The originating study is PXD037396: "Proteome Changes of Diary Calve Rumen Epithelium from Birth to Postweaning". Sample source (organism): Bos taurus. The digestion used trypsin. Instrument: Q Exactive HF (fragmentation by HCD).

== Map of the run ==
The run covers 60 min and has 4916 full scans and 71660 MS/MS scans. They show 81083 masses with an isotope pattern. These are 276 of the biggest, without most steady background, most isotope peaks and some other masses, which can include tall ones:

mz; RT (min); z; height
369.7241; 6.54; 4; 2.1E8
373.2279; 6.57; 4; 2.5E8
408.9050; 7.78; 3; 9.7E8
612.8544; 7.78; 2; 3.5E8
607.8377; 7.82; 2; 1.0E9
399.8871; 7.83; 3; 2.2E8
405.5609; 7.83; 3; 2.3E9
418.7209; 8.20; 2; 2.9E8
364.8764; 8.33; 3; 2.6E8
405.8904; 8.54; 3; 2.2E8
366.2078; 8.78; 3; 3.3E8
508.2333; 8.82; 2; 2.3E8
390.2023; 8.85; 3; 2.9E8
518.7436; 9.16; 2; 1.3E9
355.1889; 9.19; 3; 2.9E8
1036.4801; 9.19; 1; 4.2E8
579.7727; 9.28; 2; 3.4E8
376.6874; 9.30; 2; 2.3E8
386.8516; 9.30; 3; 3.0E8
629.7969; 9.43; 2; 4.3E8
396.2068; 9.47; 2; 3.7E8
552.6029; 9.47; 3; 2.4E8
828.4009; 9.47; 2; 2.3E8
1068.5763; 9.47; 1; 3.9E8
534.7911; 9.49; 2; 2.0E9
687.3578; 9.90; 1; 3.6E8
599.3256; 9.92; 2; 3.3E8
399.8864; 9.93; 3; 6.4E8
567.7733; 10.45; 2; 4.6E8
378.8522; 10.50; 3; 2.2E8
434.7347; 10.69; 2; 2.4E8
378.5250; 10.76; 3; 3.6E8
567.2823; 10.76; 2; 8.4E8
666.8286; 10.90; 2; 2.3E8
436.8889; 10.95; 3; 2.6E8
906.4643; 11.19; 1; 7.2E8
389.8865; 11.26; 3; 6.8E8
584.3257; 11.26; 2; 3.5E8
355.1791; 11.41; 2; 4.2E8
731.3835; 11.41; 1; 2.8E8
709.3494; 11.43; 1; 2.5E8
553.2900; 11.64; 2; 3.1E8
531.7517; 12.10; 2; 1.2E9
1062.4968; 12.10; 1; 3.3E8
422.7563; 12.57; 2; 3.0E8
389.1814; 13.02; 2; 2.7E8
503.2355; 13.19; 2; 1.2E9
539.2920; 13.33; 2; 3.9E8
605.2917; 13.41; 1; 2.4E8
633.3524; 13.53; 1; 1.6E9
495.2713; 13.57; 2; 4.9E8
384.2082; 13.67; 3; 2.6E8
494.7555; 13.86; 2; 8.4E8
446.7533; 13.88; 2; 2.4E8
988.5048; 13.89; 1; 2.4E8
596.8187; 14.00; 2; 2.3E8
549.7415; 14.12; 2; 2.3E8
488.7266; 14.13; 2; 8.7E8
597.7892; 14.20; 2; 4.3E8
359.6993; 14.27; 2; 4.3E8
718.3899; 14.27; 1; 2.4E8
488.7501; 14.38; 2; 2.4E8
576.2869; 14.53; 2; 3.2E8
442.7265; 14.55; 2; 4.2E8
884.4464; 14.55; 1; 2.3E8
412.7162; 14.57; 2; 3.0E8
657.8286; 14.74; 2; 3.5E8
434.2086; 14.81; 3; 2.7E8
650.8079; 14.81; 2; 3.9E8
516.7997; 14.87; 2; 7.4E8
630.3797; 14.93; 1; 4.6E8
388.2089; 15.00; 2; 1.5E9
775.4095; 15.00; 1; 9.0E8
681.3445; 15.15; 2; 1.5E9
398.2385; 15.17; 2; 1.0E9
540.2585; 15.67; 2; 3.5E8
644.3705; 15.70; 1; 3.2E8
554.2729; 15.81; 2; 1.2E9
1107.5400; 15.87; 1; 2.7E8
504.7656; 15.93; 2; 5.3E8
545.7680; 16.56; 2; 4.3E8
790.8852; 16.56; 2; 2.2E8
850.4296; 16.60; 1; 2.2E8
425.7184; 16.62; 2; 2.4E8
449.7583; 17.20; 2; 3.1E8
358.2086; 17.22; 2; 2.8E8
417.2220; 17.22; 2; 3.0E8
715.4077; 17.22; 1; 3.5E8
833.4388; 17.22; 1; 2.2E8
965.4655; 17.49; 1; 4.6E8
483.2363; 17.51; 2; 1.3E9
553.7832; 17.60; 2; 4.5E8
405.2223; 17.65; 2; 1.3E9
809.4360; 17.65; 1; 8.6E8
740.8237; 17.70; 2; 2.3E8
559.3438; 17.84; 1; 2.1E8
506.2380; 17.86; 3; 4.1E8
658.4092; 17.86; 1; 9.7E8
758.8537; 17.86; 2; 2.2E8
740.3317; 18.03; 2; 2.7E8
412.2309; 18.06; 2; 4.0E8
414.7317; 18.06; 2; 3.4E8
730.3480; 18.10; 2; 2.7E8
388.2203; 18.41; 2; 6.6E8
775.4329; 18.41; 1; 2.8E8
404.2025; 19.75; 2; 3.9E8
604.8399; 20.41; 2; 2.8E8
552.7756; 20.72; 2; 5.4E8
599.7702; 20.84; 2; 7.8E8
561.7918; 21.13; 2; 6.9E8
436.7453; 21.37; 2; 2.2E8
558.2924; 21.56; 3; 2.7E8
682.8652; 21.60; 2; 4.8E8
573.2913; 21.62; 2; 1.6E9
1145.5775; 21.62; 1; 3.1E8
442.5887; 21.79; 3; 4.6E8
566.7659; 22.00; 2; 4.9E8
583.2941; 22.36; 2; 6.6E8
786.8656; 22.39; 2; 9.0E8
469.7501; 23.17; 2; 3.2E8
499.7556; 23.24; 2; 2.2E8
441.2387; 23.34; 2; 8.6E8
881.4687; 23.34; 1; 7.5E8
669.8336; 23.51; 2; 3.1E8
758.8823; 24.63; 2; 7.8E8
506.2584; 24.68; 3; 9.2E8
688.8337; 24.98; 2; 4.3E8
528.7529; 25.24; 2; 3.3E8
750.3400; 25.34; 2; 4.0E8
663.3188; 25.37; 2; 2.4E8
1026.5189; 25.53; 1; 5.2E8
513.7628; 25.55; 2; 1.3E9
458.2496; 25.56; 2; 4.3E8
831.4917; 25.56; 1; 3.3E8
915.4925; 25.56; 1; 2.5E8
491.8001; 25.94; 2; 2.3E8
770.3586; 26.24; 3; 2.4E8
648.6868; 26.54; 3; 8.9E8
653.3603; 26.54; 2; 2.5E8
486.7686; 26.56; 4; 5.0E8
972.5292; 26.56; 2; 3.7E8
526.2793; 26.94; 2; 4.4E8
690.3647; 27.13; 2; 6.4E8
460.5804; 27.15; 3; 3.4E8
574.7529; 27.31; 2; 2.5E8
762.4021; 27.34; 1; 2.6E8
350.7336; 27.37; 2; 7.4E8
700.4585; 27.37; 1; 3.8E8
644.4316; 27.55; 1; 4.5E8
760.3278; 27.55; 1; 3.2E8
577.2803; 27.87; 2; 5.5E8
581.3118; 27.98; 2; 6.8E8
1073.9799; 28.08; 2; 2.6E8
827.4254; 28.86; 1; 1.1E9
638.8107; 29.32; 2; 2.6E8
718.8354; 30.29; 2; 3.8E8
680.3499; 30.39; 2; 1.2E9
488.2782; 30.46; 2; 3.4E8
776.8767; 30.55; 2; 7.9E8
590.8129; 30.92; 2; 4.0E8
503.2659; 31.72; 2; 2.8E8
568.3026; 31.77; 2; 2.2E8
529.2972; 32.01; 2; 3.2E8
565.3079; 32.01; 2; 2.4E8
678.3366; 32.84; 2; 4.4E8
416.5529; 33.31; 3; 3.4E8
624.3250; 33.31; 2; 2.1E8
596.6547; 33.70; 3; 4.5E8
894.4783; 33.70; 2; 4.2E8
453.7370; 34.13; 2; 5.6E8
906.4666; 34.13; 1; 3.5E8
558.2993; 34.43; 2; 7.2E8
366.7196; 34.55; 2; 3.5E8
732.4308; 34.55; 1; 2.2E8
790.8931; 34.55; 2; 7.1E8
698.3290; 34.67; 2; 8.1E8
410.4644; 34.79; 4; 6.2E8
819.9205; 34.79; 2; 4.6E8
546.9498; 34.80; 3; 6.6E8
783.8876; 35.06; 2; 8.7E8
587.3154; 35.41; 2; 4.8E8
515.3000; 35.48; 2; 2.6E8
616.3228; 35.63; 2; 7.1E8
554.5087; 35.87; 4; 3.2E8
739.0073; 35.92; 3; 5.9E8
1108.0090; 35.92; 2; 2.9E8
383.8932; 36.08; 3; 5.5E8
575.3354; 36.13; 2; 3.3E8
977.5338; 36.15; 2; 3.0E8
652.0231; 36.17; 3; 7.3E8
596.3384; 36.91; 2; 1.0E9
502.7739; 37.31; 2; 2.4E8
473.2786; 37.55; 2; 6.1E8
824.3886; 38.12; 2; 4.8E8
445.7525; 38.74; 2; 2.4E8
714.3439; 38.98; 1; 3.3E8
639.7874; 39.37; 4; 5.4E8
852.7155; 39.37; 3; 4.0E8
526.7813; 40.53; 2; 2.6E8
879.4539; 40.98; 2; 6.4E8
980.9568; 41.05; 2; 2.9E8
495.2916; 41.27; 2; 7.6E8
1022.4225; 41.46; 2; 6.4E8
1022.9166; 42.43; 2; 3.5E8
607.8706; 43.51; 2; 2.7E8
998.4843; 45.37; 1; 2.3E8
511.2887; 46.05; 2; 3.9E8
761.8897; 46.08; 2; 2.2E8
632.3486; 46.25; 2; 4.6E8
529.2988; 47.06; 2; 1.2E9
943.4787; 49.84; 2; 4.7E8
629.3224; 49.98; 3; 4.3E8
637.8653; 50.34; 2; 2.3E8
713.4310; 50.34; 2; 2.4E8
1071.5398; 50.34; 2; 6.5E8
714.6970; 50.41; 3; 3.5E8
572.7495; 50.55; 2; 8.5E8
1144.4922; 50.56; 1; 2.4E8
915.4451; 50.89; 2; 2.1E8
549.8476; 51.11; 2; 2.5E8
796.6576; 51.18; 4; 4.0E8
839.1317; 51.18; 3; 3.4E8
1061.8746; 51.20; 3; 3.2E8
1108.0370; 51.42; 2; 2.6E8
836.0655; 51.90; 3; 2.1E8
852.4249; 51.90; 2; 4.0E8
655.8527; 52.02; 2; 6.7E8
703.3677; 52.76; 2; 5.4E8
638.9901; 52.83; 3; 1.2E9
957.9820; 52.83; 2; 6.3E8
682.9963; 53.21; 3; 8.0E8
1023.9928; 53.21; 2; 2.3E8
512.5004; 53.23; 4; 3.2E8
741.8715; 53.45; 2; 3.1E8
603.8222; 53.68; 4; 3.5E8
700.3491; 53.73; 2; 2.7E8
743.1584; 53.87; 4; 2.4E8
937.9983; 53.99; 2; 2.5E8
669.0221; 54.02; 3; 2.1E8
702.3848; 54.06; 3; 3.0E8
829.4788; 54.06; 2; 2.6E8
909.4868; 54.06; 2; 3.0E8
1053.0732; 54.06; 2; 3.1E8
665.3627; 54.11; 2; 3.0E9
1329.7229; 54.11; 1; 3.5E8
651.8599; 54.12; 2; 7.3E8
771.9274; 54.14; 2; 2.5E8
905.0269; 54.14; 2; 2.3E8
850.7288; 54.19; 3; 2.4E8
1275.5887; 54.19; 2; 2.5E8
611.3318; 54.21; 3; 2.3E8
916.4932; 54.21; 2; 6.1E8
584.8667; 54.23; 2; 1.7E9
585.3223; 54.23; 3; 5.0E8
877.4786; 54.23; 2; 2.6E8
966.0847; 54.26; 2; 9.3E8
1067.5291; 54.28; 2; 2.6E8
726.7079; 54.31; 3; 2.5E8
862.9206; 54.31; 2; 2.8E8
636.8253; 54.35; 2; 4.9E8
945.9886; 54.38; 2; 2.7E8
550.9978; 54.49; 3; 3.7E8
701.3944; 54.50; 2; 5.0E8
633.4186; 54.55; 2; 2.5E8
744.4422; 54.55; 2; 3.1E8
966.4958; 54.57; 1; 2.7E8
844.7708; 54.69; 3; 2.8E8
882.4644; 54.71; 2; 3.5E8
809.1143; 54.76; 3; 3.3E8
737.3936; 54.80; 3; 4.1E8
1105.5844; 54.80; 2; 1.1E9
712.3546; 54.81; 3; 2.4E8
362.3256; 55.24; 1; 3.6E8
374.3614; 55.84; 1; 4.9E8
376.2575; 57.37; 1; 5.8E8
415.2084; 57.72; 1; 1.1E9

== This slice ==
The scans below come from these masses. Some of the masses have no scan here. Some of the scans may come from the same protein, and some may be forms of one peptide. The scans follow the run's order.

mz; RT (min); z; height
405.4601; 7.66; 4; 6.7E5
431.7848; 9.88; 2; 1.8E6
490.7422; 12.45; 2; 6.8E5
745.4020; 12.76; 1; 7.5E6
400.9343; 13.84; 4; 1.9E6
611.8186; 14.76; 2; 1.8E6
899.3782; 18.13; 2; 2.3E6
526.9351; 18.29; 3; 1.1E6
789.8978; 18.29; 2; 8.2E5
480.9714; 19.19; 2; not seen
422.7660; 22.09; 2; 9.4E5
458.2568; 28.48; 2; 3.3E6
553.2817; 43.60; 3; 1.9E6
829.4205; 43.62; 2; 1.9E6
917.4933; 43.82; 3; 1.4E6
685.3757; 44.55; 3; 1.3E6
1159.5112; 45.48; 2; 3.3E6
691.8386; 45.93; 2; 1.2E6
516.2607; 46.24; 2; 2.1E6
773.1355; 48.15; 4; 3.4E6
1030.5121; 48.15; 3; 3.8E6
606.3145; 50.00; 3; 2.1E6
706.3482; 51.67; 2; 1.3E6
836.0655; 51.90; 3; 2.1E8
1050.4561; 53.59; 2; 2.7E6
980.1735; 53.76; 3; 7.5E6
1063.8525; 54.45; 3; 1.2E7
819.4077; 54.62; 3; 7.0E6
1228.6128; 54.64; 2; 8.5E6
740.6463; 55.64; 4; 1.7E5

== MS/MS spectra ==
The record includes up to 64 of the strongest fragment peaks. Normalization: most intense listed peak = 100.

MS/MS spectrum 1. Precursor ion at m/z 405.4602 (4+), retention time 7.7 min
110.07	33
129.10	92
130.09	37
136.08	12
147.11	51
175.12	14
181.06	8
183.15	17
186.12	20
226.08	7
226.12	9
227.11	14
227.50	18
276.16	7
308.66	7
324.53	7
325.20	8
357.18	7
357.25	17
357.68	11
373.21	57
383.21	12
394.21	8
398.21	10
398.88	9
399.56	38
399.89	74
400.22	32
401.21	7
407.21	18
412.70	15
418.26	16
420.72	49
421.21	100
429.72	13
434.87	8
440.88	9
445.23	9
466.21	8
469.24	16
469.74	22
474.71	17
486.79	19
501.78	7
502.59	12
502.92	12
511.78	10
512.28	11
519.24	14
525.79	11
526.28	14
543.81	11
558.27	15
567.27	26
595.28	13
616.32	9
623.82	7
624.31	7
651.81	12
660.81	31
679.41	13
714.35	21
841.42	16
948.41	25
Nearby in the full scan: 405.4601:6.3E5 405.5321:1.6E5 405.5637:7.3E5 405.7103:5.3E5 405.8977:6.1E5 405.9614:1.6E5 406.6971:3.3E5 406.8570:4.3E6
Fragment matches: none
ID: unknown

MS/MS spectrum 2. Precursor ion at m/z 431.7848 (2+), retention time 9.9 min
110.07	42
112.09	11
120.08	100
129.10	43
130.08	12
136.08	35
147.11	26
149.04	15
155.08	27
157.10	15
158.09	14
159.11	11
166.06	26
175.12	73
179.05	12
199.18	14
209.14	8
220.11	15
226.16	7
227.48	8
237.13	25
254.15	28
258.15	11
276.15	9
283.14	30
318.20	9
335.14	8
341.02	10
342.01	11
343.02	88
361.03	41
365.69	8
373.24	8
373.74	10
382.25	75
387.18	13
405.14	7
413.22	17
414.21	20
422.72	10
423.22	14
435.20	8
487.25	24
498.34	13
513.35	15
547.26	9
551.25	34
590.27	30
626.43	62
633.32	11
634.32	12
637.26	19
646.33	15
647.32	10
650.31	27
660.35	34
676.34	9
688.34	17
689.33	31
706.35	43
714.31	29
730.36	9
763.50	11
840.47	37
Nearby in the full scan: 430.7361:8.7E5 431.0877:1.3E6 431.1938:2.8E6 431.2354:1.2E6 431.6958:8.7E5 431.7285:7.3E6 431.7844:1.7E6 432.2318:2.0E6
Fragment matches:
ion	m/z
y1 +K	147.11
y4 +RPL	513.35
y5 +L	626.43
y6 +H	763.50
y6²⁺	382.25
b2 +VH	237.13
y1-H2O	129.10
y1-NH3	130.08
y6-NH3²⁺	373.74
a2	209.14
Imm-H	110.07
Imm-R-NH3	112.09
ID: VHLRPLK
Assignment confidence: 95%

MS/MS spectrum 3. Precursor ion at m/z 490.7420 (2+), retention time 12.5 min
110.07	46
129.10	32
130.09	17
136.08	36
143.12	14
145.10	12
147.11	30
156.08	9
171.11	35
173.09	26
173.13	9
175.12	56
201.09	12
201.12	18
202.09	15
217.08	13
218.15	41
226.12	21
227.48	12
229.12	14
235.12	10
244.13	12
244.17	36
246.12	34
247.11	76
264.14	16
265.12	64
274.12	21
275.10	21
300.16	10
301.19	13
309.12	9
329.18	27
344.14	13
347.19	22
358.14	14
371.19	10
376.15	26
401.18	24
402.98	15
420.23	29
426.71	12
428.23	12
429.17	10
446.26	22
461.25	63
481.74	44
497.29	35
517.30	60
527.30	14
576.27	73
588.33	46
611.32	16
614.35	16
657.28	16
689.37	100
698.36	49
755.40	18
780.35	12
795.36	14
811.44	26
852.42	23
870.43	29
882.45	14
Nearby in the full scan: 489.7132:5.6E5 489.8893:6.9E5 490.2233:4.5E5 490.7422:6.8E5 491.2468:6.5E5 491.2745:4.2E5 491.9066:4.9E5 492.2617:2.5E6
Fragment matches:
ion	m/z
y1 +R	175.12
y4 +SAQ	461.25
y5 +D	576.27
y7 +YL	852.42
y7²⁺	426.71
b2-H2O	274.12
b2-NH3	275.10
a2	264.14
precursor-H2O²⁺	481.74
Imm-Y	136.08
ID: QYLDSAQR
Assignment confidence: 99%

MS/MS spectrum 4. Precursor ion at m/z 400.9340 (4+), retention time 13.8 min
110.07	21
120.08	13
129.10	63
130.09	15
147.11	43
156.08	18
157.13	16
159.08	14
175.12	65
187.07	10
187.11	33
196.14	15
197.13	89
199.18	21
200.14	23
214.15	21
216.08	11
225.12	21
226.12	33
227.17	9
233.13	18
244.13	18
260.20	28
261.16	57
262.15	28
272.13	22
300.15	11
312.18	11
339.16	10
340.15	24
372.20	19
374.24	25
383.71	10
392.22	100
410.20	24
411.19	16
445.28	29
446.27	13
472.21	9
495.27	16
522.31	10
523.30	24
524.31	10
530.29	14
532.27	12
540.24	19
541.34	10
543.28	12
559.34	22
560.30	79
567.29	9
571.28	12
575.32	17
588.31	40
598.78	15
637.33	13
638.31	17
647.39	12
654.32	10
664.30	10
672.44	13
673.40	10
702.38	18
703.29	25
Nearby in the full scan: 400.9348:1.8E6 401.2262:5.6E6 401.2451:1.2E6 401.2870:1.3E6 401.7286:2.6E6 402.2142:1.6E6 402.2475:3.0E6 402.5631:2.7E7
Fragment matches:
ion	m/z
y1 +R	175.12
y2 +H	312.18
y9²⁺	598.78
y10²⁺ +M	664.30
y8-H2O²⁺	540.24
Imm-H	110.07
ID: LC(cam)MVRPC(cam)DQEHR
Assignment confidence: 70%

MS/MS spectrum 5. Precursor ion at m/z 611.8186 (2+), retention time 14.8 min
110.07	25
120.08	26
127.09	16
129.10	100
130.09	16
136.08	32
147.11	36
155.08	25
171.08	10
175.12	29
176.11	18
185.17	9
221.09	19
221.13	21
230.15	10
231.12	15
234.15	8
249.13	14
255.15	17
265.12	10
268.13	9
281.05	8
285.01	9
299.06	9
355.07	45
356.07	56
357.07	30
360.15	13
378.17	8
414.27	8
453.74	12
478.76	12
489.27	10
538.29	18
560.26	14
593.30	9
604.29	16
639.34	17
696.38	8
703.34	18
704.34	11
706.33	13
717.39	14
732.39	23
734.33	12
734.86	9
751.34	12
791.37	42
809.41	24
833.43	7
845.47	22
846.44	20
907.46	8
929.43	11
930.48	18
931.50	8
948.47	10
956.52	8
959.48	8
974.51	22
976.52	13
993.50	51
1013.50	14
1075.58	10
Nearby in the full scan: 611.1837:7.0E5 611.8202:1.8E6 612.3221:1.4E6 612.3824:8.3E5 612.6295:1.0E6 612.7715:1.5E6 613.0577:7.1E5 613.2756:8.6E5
Fragment matches:
ion	m/z
y1 +K	147.11
y4 +DQV	489.27
y5 +D	604.29
y6 +K	732.39
y7 +L	845.47
y8 +E	974.51
y9 +T	1075.58
y9²⁺	538.29
b2 +FT	249.13
b3 +E	378.17
y1-H2O	129.10
y1-NH3	130.09
y8-H2O	956.52
y8-H2O²⁺	478.76
b2-H2O	231.12
b3-H2O	360.15
a2	221.13
Imm-F	120.08
ID: FTELKDDQVK
Assignment confidence: 99%

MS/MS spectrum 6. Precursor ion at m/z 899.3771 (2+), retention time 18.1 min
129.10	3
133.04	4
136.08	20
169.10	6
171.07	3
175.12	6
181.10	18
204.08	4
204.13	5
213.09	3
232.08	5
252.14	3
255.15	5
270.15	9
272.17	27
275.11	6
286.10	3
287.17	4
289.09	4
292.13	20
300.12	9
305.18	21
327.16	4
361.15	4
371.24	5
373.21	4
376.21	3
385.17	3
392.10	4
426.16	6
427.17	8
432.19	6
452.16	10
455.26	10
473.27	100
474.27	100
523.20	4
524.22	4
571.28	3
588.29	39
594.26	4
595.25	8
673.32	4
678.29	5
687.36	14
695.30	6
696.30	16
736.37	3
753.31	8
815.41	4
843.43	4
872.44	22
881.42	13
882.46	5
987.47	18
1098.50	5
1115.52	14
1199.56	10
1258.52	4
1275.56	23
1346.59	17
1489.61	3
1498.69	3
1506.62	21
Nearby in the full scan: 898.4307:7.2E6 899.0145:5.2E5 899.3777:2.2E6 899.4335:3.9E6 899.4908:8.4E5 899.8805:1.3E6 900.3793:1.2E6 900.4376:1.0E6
Fragment matches:
ion	m/z
y1 +R	175.12
y2 +P	272.17
y3 +V	371.24
y5 +GC(cam)	588.29
y6 +V	687.36
y7 +Q	815.41
y8 +G	872.44
y9 +D	987.47
y10 +Q	1115.52
y11 +C(cam)	1275.56
y12 +A	1346.59
y13 +C(cam)	1506.62
b2 +YQ	292.13
b3 +C(cam)	452.16
b4 +A	523.20
y2-NH3	255.15
y10-NH3	1098.50
y11-NH3	1258.52
y13-NH3	1489.61
b2-NH3	275.11
int. C(cam)AC(cam)	392.10
Imm-C(cam)	133.04
Imm-Y	136.08
ID: YQC(cam)AC(cam)QDGQVGC(cam)VPR
Assignment confidence: 99%

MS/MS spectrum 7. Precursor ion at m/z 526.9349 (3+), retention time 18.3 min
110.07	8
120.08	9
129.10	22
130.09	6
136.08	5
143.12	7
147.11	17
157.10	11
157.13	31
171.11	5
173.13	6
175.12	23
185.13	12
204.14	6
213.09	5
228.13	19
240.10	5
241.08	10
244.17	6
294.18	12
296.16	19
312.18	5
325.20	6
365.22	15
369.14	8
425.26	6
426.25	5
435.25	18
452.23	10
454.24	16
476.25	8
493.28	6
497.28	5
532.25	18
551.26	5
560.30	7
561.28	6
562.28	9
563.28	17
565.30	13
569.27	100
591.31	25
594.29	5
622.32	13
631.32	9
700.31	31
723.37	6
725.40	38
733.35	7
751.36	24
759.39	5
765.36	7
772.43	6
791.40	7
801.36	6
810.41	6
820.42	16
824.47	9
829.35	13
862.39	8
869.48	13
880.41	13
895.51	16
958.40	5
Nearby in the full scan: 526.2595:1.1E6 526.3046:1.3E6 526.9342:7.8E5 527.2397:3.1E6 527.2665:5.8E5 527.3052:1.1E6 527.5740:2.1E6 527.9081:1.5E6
Fragment matches:
ion	m/z
y1 +K	147.11
y2 +P	244.17
y6	560.30
y7 +Y	723.37
y8 +P	820.42
b4	532.25
b5 +V	631.32
b6 +Q	759.39
y1-H2O	129.10
y1-NH3	130.09
y5-H2O²⁺	228.13
Imm-Y	136.08
ID: YRPDVQPYSTAGPK
Assignment confidence: 90%

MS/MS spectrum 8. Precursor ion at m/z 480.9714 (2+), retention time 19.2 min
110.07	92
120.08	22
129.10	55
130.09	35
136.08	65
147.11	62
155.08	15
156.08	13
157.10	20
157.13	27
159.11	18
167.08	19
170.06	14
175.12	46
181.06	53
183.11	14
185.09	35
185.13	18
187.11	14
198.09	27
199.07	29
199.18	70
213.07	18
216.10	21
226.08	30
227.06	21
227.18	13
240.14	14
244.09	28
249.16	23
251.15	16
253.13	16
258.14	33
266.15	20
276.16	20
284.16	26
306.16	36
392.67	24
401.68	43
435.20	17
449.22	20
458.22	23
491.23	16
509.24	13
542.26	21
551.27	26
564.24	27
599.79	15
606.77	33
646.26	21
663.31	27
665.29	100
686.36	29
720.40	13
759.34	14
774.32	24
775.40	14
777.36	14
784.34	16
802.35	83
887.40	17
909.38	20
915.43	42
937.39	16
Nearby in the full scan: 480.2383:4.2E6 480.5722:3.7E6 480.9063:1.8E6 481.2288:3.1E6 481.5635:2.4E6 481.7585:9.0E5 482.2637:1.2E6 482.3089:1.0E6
Fragment matches: none
ID: none found

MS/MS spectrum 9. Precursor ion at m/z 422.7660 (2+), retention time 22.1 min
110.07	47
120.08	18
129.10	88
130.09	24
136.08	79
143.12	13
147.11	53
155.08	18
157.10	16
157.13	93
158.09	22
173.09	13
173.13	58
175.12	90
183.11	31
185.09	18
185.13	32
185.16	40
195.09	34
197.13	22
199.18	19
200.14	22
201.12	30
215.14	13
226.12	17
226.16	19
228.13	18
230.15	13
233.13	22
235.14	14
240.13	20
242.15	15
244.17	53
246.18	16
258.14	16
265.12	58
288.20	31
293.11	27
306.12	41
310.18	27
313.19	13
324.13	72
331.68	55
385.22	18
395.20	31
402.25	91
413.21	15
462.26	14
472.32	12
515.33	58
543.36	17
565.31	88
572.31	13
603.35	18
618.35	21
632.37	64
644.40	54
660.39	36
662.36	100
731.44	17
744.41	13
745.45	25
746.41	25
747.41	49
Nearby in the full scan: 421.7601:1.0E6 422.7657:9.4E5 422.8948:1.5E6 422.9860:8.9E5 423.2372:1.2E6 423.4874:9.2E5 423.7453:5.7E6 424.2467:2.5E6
Fragment matches:
ion	m/z
y1 +R	175.12
y4 +LLA	472.32
y5 +A	543.36
y6 +T	644.40
y7 +T	745.45
b2 +VT	201.12
y1-NH3	158.09
b2-H2O	183.11
a2	173.13
ID: VTTALLAR
Assignment confidence: 85%

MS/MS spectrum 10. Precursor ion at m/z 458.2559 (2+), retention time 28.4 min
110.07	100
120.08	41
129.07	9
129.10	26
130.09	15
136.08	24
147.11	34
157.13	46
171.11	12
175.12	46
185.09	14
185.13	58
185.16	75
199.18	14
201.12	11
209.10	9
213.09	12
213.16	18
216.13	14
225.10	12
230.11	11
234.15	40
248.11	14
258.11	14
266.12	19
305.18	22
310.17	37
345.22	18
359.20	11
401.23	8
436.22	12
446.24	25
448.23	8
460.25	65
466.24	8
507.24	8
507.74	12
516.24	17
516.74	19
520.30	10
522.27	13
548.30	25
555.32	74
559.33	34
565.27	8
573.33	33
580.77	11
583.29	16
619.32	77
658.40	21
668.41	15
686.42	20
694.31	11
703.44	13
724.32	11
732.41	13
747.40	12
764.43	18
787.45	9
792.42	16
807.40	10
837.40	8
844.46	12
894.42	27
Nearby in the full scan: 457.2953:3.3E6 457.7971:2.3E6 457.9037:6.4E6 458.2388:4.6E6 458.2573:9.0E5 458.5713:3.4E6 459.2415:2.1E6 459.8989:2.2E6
Fragment matches:
ion	m/z
y1 +R	175.12
y4 +VWV	559.33
y5 +V	658.40
y6 +E	787.45
y7 +G	844.46
b2 +AG	129.07
b3 +E	258.11
a3	230.11
ID: AGEVVWVR
Assignment confidence: 90%
Looks chimeric with: RPFFPFHSPSR (3+), giving y3 359.20, b3 401.23, y4 446.24, b4 548.30, y5 583.29, b6 792.42

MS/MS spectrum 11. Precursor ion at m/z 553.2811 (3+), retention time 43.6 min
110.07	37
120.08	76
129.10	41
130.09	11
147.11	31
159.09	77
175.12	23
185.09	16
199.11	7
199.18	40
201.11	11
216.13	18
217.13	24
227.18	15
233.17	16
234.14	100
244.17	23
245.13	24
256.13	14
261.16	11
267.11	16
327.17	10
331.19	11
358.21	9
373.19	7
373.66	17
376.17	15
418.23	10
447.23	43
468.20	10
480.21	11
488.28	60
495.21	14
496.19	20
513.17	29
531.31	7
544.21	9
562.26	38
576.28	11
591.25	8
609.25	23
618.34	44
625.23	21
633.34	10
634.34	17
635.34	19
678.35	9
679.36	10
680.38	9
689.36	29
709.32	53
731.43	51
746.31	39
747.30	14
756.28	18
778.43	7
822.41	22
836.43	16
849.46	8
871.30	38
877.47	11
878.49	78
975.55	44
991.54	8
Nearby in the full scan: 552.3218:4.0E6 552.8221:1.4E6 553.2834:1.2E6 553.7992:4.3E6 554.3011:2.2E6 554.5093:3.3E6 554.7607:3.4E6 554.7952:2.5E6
Fragment matches:
ion	m/z
y1 +R	175.12
y4 +GSQ	447.23
y5 +D	562.26
y6 +F	709.32
y7 +I	822.41
b5	576.28
b6 +I	689.36
b7 +F	836.43
Imm-F	120.08
ID: FKGENIFIFDGSQR
Assignment confidence: 99%
Looks chimeric with: MPFLSISSPK (2+), giving y1 147.11, y2 244.17, b3 376.17, y4 418.23, y5 531.31, y6 618.34, y7 731.43, y9 975.55

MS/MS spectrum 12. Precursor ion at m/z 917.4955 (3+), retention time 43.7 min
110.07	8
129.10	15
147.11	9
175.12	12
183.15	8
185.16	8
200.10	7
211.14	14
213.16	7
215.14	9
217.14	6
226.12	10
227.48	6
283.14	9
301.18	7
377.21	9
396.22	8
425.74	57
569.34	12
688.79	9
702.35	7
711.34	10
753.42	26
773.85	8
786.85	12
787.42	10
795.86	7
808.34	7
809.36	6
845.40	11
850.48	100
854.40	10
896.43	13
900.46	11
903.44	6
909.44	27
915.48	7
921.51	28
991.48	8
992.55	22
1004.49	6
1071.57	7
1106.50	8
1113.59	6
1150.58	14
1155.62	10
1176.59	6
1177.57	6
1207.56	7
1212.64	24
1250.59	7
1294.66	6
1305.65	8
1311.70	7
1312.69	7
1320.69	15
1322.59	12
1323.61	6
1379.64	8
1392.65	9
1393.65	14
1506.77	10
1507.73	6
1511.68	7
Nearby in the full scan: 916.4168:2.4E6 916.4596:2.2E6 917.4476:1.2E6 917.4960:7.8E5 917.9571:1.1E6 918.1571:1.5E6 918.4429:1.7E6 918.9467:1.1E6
Fragment matches:
ion	m/z
y1 +R	175.12
y5	569.34
y7 +PS	753.42
y7²⁺	377.21
y8 +P	850.48
y8²⁺	425.74
y9 +A	921.51
y10 +A	992.55
y11 +Y	1155.62
y12 +G	1212.64
b12	1311.70
b17²⁺	915.48
a2	215.14
int. PL-CO	183.15
int. PL	211.14
int. PQ	226.12
int. GPQ	283.14
int. LGPQ	396.22
Imm-H	110.07
ID: ELGPQPLTHPLQQVGYAAPPSPPLSR
Assignment confidence: 90%

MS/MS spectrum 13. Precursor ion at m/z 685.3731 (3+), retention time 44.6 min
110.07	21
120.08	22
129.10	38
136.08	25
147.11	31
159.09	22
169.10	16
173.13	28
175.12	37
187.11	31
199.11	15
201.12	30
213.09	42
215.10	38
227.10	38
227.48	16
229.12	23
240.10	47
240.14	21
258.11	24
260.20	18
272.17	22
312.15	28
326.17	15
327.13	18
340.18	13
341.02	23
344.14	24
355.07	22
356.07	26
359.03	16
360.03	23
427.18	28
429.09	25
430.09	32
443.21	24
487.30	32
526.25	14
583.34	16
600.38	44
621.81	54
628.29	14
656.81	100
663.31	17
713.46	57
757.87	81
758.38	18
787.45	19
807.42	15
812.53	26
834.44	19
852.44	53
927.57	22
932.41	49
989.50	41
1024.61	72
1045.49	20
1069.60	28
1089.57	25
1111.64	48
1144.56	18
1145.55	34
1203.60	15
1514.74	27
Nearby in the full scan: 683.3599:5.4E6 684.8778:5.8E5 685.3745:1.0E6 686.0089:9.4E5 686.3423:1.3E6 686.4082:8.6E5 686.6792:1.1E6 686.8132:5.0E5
Fragment matches:
ion	m/z
y1 +K	147.11
y7	787.45
y10 +SSQ	1089.57
b8	852.44
y1-H2O	129.10
y2-NH3	201.12
b2-H2O	240.14
b3-H2O²⁺	169.10
b8-H2O	834.44
ID: EKPAPELSLSSQDLELVAK
Assignment confidence: 60%

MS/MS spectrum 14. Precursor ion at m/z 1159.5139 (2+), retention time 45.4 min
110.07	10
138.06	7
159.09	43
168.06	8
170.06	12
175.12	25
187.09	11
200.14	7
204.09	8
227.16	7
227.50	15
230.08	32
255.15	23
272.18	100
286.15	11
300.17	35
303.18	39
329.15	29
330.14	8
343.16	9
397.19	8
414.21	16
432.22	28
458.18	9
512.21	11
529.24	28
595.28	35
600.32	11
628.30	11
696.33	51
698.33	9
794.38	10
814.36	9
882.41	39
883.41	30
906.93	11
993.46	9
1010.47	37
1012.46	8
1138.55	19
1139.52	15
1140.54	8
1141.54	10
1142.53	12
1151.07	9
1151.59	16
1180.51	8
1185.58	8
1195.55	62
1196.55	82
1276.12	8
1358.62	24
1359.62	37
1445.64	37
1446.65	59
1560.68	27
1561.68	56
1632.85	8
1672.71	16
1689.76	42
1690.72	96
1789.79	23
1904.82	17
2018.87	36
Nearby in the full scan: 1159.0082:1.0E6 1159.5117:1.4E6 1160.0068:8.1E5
Fragment matches:
ion	m/z
y1 +R	175.12
y2 +Q	303.18
y3 +E	432.22
y4 +Y	595.28
y5 +T	696.33
y6 +W	882.41
y7 +Q	1010.47
y8 +Q(deam)	1139.52
y9 +G	1196.55
y10 +Y	1359.62
y11 +S	1446.65
y12 +D	1561.68
y13 +E	1690.72
y14 +V	1789.79
y15 +D	1904.82
y16 +N	2018.87
b2 +WI	300.17
b3 +N	414.21
b4 +D	529.24
b5 +V	628.30
y2-NH3	286.15
y7-NH3	993.46
y13-H2O	1672.71
b3-NH3	397.19
b4-NH3	512.21
a2	272.18
a5	600.32
int. ND	230.08
int. NDV	329.15
Imm-W	159.09
ID: WINDVEDSYGQ(deam)QWTYEQR
Assignment confidence: 55%
Alternatives: WINDVEDSYGQQWTYEQR selected as M+1, probability 20%

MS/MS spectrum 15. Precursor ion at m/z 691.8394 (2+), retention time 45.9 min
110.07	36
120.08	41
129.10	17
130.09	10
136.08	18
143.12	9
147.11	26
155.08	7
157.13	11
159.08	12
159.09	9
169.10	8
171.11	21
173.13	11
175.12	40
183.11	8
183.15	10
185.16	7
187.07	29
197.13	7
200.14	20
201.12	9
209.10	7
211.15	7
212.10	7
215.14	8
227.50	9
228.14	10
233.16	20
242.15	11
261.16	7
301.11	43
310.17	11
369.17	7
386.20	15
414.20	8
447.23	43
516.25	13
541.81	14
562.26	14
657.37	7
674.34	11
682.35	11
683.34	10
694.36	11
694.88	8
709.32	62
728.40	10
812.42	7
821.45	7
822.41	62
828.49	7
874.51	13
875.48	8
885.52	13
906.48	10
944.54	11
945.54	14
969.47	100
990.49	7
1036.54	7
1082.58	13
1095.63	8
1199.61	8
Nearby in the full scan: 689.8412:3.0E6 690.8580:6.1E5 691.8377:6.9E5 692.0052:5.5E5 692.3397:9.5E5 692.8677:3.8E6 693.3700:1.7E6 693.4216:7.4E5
Relative to scan 11, this peptide measures about 275.16 Da lighter. Recurring here: that scan's y1, y4, y5, y6 and y7. Moved by the same mass: that scan's b5 to 301.11 (b3 here), b6 to 414.20 (b4 here).
Fragment matches:
ion	m/z
y1 +R	175.12
y4 +GSQ	447.23
y5 +D	562.26
y6 +F	709.32
y7 +I	822.41
y8 +F	969.47
b2 +GE	187.07
b3 +N	301.11
b4 +I	414.20
b6 +FI	674.34
a2	159.08
a4	386.20
int. NI-CO	200.14
int. NI	228.14
int. IF-CO	233.16
int. IF	261.16
Imm-F	120.08
ID: GENIFIFDGSQR
Assignment confidence: 99%

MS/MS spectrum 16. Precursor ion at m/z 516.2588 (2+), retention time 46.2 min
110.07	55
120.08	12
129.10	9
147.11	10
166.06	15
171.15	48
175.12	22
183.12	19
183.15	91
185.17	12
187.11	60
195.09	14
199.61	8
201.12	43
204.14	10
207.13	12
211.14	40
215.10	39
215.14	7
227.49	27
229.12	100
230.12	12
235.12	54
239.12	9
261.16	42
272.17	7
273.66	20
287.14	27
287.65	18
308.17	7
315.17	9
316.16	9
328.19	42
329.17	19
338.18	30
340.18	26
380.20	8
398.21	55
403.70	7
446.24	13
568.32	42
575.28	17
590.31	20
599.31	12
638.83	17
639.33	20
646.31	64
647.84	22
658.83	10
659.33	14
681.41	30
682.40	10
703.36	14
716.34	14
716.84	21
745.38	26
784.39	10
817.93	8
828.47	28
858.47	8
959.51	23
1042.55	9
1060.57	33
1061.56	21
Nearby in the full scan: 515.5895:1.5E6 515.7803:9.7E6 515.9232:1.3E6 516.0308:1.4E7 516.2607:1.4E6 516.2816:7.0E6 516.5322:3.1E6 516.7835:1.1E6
Fragment matches:
ion	m/z
y1 +R	175.12
y4 +AAE	446.24
y5 +E	575.28
y6 +A	646.31
y7 +V	745.38
y8 +L	858.47
b2 +(ac)-ML	287.14
ID: (ac)-MLVAEAAER
Assignment confidence: 90%
Looks chimeric with: IDVVPIEPHTMFLGIHGGK (4+), giving y1 147.11, y2 204.14, b2 229.12, y3 261.16, b3 328.19, y4 398.21, y6 568.32, y7 681.41, y8 828.47, y9 959.51, y10 1060.57

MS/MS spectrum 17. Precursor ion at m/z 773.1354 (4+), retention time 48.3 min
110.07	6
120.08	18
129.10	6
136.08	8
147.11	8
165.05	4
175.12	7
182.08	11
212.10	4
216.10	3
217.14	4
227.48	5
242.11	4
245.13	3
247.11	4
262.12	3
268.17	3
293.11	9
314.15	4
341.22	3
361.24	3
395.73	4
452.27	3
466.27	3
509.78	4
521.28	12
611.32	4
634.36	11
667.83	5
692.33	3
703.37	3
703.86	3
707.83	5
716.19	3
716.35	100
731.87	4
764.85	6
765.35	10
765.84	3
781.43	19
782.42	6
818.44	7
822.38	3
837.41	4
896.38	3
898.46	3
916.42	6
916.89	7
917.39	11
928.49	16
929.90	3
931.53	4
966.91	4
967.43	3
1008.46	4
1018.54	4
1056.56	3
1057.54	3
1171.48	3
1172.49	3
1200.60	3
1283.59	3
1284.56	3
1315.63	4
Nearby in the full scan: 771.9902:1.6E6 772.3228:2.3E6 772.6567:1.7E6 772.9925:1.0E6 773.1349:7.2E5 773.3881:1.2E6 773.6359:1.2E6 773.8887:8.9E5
Fragment matches:
ion	m/z
y1 +K	147.11
y3 +TI	361.24
y4 +C(cam)	521.28
y5 +I	634.36
y6 +F	781.43
y7 +F	928.49
y8 +Q	1056.56
y10 +GS	1200.60
y11 +N(deam)	1315.63
b8	818.44
b9 +L	931.53
b9²⁺	466.27
b10²⁺ +S	509.78
b14²⁺	703.37
b15²⁺ +G	731.87
b17²⁺ +PN	837.41
y1-H2O	129.10
int. GPG	212.10
Imm-H	110.07
Imm-F	120.08
ID: LKHEGPGVLSMANAGPNTN(deam)GSQFFIC(cam)TIK
Assignment confidence: 85%

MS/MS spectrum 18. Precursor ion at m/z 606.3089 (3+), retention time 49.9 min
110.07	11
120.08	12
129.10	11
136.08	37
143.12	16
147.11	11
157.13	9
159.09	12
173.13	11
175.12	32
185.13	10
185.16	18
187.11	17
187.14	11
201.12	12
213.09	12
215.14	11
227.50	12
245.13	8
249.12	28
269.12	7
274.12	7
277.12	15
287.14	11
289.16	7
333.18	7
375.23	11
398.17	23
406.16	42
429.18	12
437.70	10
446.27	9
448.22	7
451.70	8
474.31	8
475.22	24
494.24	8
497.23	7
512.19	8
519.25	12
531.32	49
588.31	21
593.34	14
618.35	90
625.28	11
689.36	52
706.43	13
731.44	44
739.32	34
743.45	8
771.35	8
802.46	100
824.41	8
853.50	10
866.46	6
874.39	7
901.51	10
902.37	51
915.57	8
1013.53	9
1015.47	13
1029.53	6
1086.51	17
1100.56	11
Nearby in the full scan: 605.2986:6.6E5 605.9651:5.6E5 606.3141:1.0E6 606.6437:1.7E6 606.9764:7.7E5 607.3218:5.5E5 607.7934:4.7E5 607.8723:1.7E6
Fragment matches:
ion	m/z
y1 +R	175.12
y3 +LS	375.23
y4 +V	474.31
y5 +G	531.32
y6 +S	618.35
y7 +L	731.44
y8 +A	802.46
y9 +L	915.57
b5	512.19
b6 +I	625.28
b7 +N	739.32
b8 +Y	902.37
b8²⁺	451.70
b9 +L	1015.47
b10 +A	1086.51
y2-NH3	245.13
a8	874.39
int. LA-CO	157.13
int. LS-CO	173.13
int. LA	185.13
int. LS	201.12
Imm-H	110.07
Imm-Y	136.08
ID: MAGHDINYLALSGVLSR
Assignment confidence: 90%

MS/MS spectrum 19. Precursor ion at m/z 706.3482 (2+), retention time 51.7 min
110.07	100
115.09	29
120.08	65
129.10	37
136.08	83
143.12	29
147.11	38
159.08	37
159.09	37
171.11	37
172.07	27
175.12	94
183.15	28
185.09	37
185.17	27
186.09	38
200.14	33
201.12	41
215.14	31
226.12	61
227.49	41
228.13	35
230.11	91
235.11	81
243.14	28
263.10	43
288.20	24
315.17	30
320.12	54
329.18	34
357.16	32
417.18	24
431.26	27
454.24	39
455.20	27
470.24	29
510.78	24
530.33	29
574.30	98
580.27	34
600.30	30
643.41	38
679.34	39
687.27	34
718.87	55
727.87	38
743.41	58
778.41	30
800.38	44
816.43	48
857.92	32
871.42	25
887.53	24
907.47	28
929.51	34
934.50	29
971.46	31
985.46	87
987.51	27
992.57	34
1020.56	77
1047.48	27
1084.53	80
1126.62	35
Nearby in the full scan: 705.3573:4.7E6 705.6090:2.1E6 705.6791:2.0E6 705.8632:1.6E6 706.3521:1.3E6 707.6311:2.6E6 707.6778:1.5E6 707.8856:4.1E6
Fragment matches:
ion	m/z
y1 +K	147.11
y5	574.30
y7 +EI	816.43
y8 +I	929.51
b2 +DF	263.10
b3 +G	320.12
y1-H2O	129.10
y2-H2O	200.14
y2-NH3	201.12
a2	235.11
int. PC(cam)V	357.16
int. IPC(cam)V	470.24
Imm-F	120.08
Imm-Y	136.08
ID: DFGYIEIPC(cam)VAK
Assignment confidence: 99%

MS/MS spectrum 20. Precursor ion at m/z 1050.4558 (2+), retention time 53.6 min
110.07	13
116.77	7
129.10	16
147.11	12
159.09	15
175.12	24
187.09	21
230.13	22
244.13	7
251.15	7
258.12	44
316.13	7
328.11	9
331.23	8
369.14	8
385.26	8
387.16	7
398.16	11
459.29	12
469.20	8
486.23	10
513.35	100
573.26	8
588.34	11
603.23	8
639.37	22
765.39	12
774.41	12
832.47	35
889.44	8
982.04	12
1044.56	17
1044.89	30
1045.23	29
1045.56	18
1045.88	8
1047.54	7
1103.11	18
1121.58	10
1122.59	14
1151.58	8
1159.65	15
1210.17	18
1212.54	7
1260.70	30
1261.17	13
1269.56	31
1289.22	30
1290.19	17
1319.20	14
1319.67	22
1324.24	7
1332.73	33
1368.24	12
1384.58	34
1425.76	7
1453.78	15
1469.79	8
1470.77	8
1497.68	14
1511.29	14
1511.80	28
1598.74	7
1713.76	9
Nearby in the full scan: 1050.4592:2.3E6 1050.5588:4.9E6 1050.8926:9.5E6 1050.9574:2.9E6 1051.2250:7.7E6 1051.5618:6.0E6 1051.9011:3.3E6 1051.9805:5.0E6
Fragment matches:
ion	m/z
y1 +K	147.11
y3 +AI	331.23
y4 +Q	459.29
y5 +E	588.34
y6 +W	774.41
y7 +D	889.44
y9 +YC(cam)	1212.54
y10 +G	1269.56
y11 +D	1384.58
y12 +L	1497.68
y13 +T	1598.74
y14 +D	1713.76
b2 +AW	258.12
b3 +E	387.16
b5 +DT	603.23
y1-H2O	129.10
a2	230.13
Imm-W	159.09
ID: AWEDTLDGYC(cam)DWEQAIK
Assignment confidence: 99%

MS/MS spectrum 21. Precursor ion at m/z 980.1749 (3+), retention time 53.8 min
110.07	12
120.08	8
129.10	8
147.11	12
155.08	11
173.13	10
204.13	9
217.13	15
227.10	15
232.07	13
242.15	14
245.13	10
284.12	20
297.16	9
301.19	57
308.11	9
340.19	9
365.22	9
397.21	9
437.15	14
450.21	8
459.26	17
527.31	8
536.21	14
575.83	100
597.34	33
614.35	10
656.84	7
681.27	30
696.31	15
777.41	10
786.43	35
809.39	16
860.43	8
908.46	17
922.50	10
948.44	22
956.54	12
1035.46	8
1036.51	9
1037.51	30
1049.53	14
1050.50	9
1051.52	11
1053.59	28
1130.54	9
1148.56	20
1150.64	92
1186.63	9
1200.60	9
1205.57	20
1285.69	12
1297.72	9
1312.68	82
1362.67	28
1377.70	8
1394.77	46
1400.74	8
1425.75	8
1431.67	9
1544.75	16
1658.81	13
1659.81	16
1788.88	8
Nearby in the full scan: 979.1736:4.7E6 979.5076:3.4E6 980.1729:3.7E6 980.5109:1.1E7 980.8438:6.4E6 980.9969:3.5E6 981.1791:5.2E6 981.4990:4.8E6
Fragment matches:
ion	m/z
y1 +K	147.11
y7	786.43
y9 +GL	956.54
y10 +P	1053.59
y10²⁺	527.31
y11 +P	1150.64
y11²⁺	575.83
y12 +F	1297.72
y13 +P	1394.77
b2 +AC(cam)	232.07
b6	681.27
b9 +PGI	948.44
b10 +S	1035.46
b11 +L	1148.56
b12 +G	1205.57
b14 +PE	1431.67
b15 +L	1544.75
b17 +PF	1788.88
y1-H2O	129.10
b11-H2O	1130.54
int. PG	155.08
int. PF-CO	217.13
int. PE	227.10
int. PF	245.13
int. GPE	284.12
int. PEL	340.19
int. PPGL	365.22
int. LGPE	397.21
int. PSHQ	450.21
Imm-H	110.07
Imm-F	120.08
ID: AC(cam)PSHQPGISLGPELPFPPGLPTVDNIK
Assignment confidence: 99%

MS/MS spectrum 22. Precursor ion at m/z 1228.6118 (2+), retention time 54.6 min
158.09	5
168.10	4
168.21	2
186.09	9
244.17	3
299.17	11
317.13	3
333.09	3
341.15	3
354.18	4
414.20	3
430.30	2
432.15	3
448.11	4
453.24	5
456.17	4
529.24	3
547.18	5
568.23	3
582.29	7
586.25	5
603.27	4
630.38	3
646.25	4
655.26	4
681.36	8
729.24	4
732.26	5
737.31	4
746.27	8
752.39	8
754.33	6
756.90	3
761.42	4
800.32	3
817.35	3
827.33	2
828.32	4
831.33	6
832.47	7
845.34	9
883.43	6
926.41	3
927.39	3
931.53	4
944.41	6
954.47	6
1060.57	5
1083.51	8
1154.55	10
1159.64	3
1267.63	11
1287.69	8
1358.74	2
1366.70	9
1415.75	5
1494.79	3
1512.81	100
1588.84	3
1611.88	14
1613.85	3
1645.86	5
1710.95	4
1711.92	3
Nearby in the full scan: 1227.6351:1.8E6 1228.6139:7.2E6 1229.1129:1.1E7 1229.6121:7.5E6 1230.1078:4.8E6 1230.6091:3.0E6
Fragment matches:
ion	m/z
y4	430.30
y6 +AE	630.38
y7 +M	761.42
y9 +VA	931.53
y10 +E	1060.57
y11 +V	1159.64
y13 +GA	1287.69
y14 +A	1358.74
y15 +G	1415.75
y16 +P	1512.81
y16²⁺	756.90
y17 +V	1611.88
y18 +V	1710.95
b2 +NA	186.09
b3 +I	299.17
b4 +D	414.20
b6 +DG	586.25
b7 +C(cam)	746.27
b8 +V	845.34
b9 +V	944.41
y16-H2O	1494.79
b6-H2O	568.23
b8-H2O	827.33
b8-NH3	828.32
b9-H2O	926.41
b9-NH3	927.39
a2	158.09
a8	817.35
int. GC(cam)V	317.13
int. DGC(cam)	333.09
int. PGAGA	354.18
int. DGC(cam)V	432.15
int. DDGC(cam)	448.11
int. PGAGAV	453.24
ID: NAIDDGC(cam)VVPGAGAVEVAMAEALVK
Assignment confidence: 99%

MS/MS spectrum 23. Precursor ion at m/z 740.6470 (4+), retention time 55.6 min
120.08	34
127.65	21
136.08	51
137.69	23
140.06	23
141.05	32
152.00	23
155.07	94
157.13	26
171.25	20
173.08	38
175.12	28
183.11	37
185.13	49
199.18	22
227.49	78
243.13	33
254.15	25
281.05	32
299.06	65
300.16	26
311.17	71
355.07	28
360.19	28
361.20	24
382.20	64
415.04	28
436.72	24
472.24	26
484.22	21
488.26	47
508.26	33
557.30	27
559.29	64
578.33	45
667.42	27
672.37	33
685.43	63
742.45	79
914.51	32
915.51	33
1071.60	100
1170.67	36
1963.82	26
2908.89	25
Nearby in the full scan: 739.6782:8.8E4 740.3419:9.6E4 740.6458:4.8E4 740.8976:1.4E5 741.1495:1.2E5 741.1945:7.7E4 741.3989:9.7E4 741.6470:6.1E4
Fragment matches:
ion	m/z
y1 +R	175.12
y5	488.26
y6 +A	559.29
y7 +L	672.37
y9 +LE	914.51
b2 +(+26)-VG	183.11
b3 +A	254.15
b4 +G	311.17
b5 +A	382.20
b7 +PV	578.33
int. PVY	360.19
Imm-Y	136.08
ID: (+26)-VGAGAPVYMAAVLEYLTAEILELAGNAAR
Assignment confidence: 40%

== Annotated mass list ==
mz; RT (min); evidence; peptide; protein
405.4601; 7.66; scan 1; unknown; -
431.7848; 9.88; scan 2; VHLRPLK; AFG3L2
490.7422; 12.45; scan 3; QYLDSAQR; METTL26
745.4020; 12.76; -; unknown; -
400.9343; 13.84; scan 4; LC(cam)MVRPC(cam)DQEHR (uncertain); CCN3, if the peptide is right
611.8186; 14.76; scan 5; FTELKDDQVK; HK1
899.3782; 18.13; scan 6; YQC(cam)AC(cam)QDGQVGC(cam)VPR; CCN3
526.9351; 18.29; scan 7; YRPDVQPYSTAGPK; TJP1
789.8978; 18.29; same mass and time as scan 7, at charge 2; YRPDVQPYSTAGPK; TJP1
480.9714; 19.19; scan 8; unknown; -
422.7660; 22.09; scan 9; VTTALLAR; SPATA20
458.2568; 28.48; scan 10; AGEVVWVR; DARS1
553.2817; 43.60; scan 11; FKGENIFIFDGSQR; CD47
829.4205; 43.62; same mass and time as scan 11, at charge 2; FKGENIFIFDGSQR; CD47
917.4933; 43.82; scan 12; ELGPQPLTHPLQQVGYAAPPSPPLSR; ECM1
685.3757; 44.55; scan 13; EKPAPELSLSSQDLELVAK (uncertain); DFFA, if the peptide is right
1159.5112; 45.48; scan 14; WINDVEDSYGQ(deam)QWTYEQR (uncertain); ATP1A1, if the peptide is right
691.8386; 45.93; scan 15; GENIFIFDGSQR; CD47
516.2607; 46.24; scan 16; (ac)-MLVAEAAER; METTL26
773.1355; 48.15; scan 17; LKHEGPGVLSMANAGPNTN(deam)GSQFFIC(cam)TIK; PPIF
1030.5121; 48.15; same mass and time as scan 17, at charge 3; LKHEGPGVLSMANAGPNTN(deam)GSQFFIC(cam)TIK; PPIF
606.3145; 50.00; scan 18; MAGHDINYLALSGVLSR; AMACR
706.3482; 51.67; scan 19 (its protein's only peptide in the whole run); DFGYIEIPC(cam)VAK; PPCDC (rests on one peptide)
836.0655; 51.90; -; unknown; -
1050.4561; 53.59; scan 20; AWEDTLDGYC(cam)DWEQAIK; ECM1
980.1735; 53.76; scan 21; AC(cam)PSHQPGISLGPELPFPPGLPTVDNIK; ECM1
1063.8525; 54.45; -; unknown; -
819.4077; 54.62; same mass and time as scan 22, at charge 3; NAIDDGC(cam)VVPGAGAVEVAMAEALVK; CCT6A
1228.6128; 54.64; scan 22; NAIDDGC(cam)VVPGAGAVEVAMAEALVK; CCT6A
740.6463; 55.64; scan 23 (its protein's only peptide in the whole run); (+26)-VGAGAPVYMAAVLEYLTAEILELAGNAAR (only a guess); H2AC20, if the peptide is right (rests on one peptide)

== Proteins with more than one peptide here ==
- Scans 3 and 16: 2 peptides of Methyltransferase-like 26 (METTL26, Q32KX8). These scans cover residues 1-9 and 20-27 of its 204 residues.
- Scans 11 and 15: 2 peptides of Leukocyte surface antigen CD47 (CD47, Q9N0K1). These scans cover residues 60-73 of its 303 residues.
- Scans 12, 20 and 21: 3 peptides of Extracellular matrix protein 1 (ECM1, A0ABI0P3X9). These scans cover residues 32-57, 317-344 and 395-411 of its 574 residues.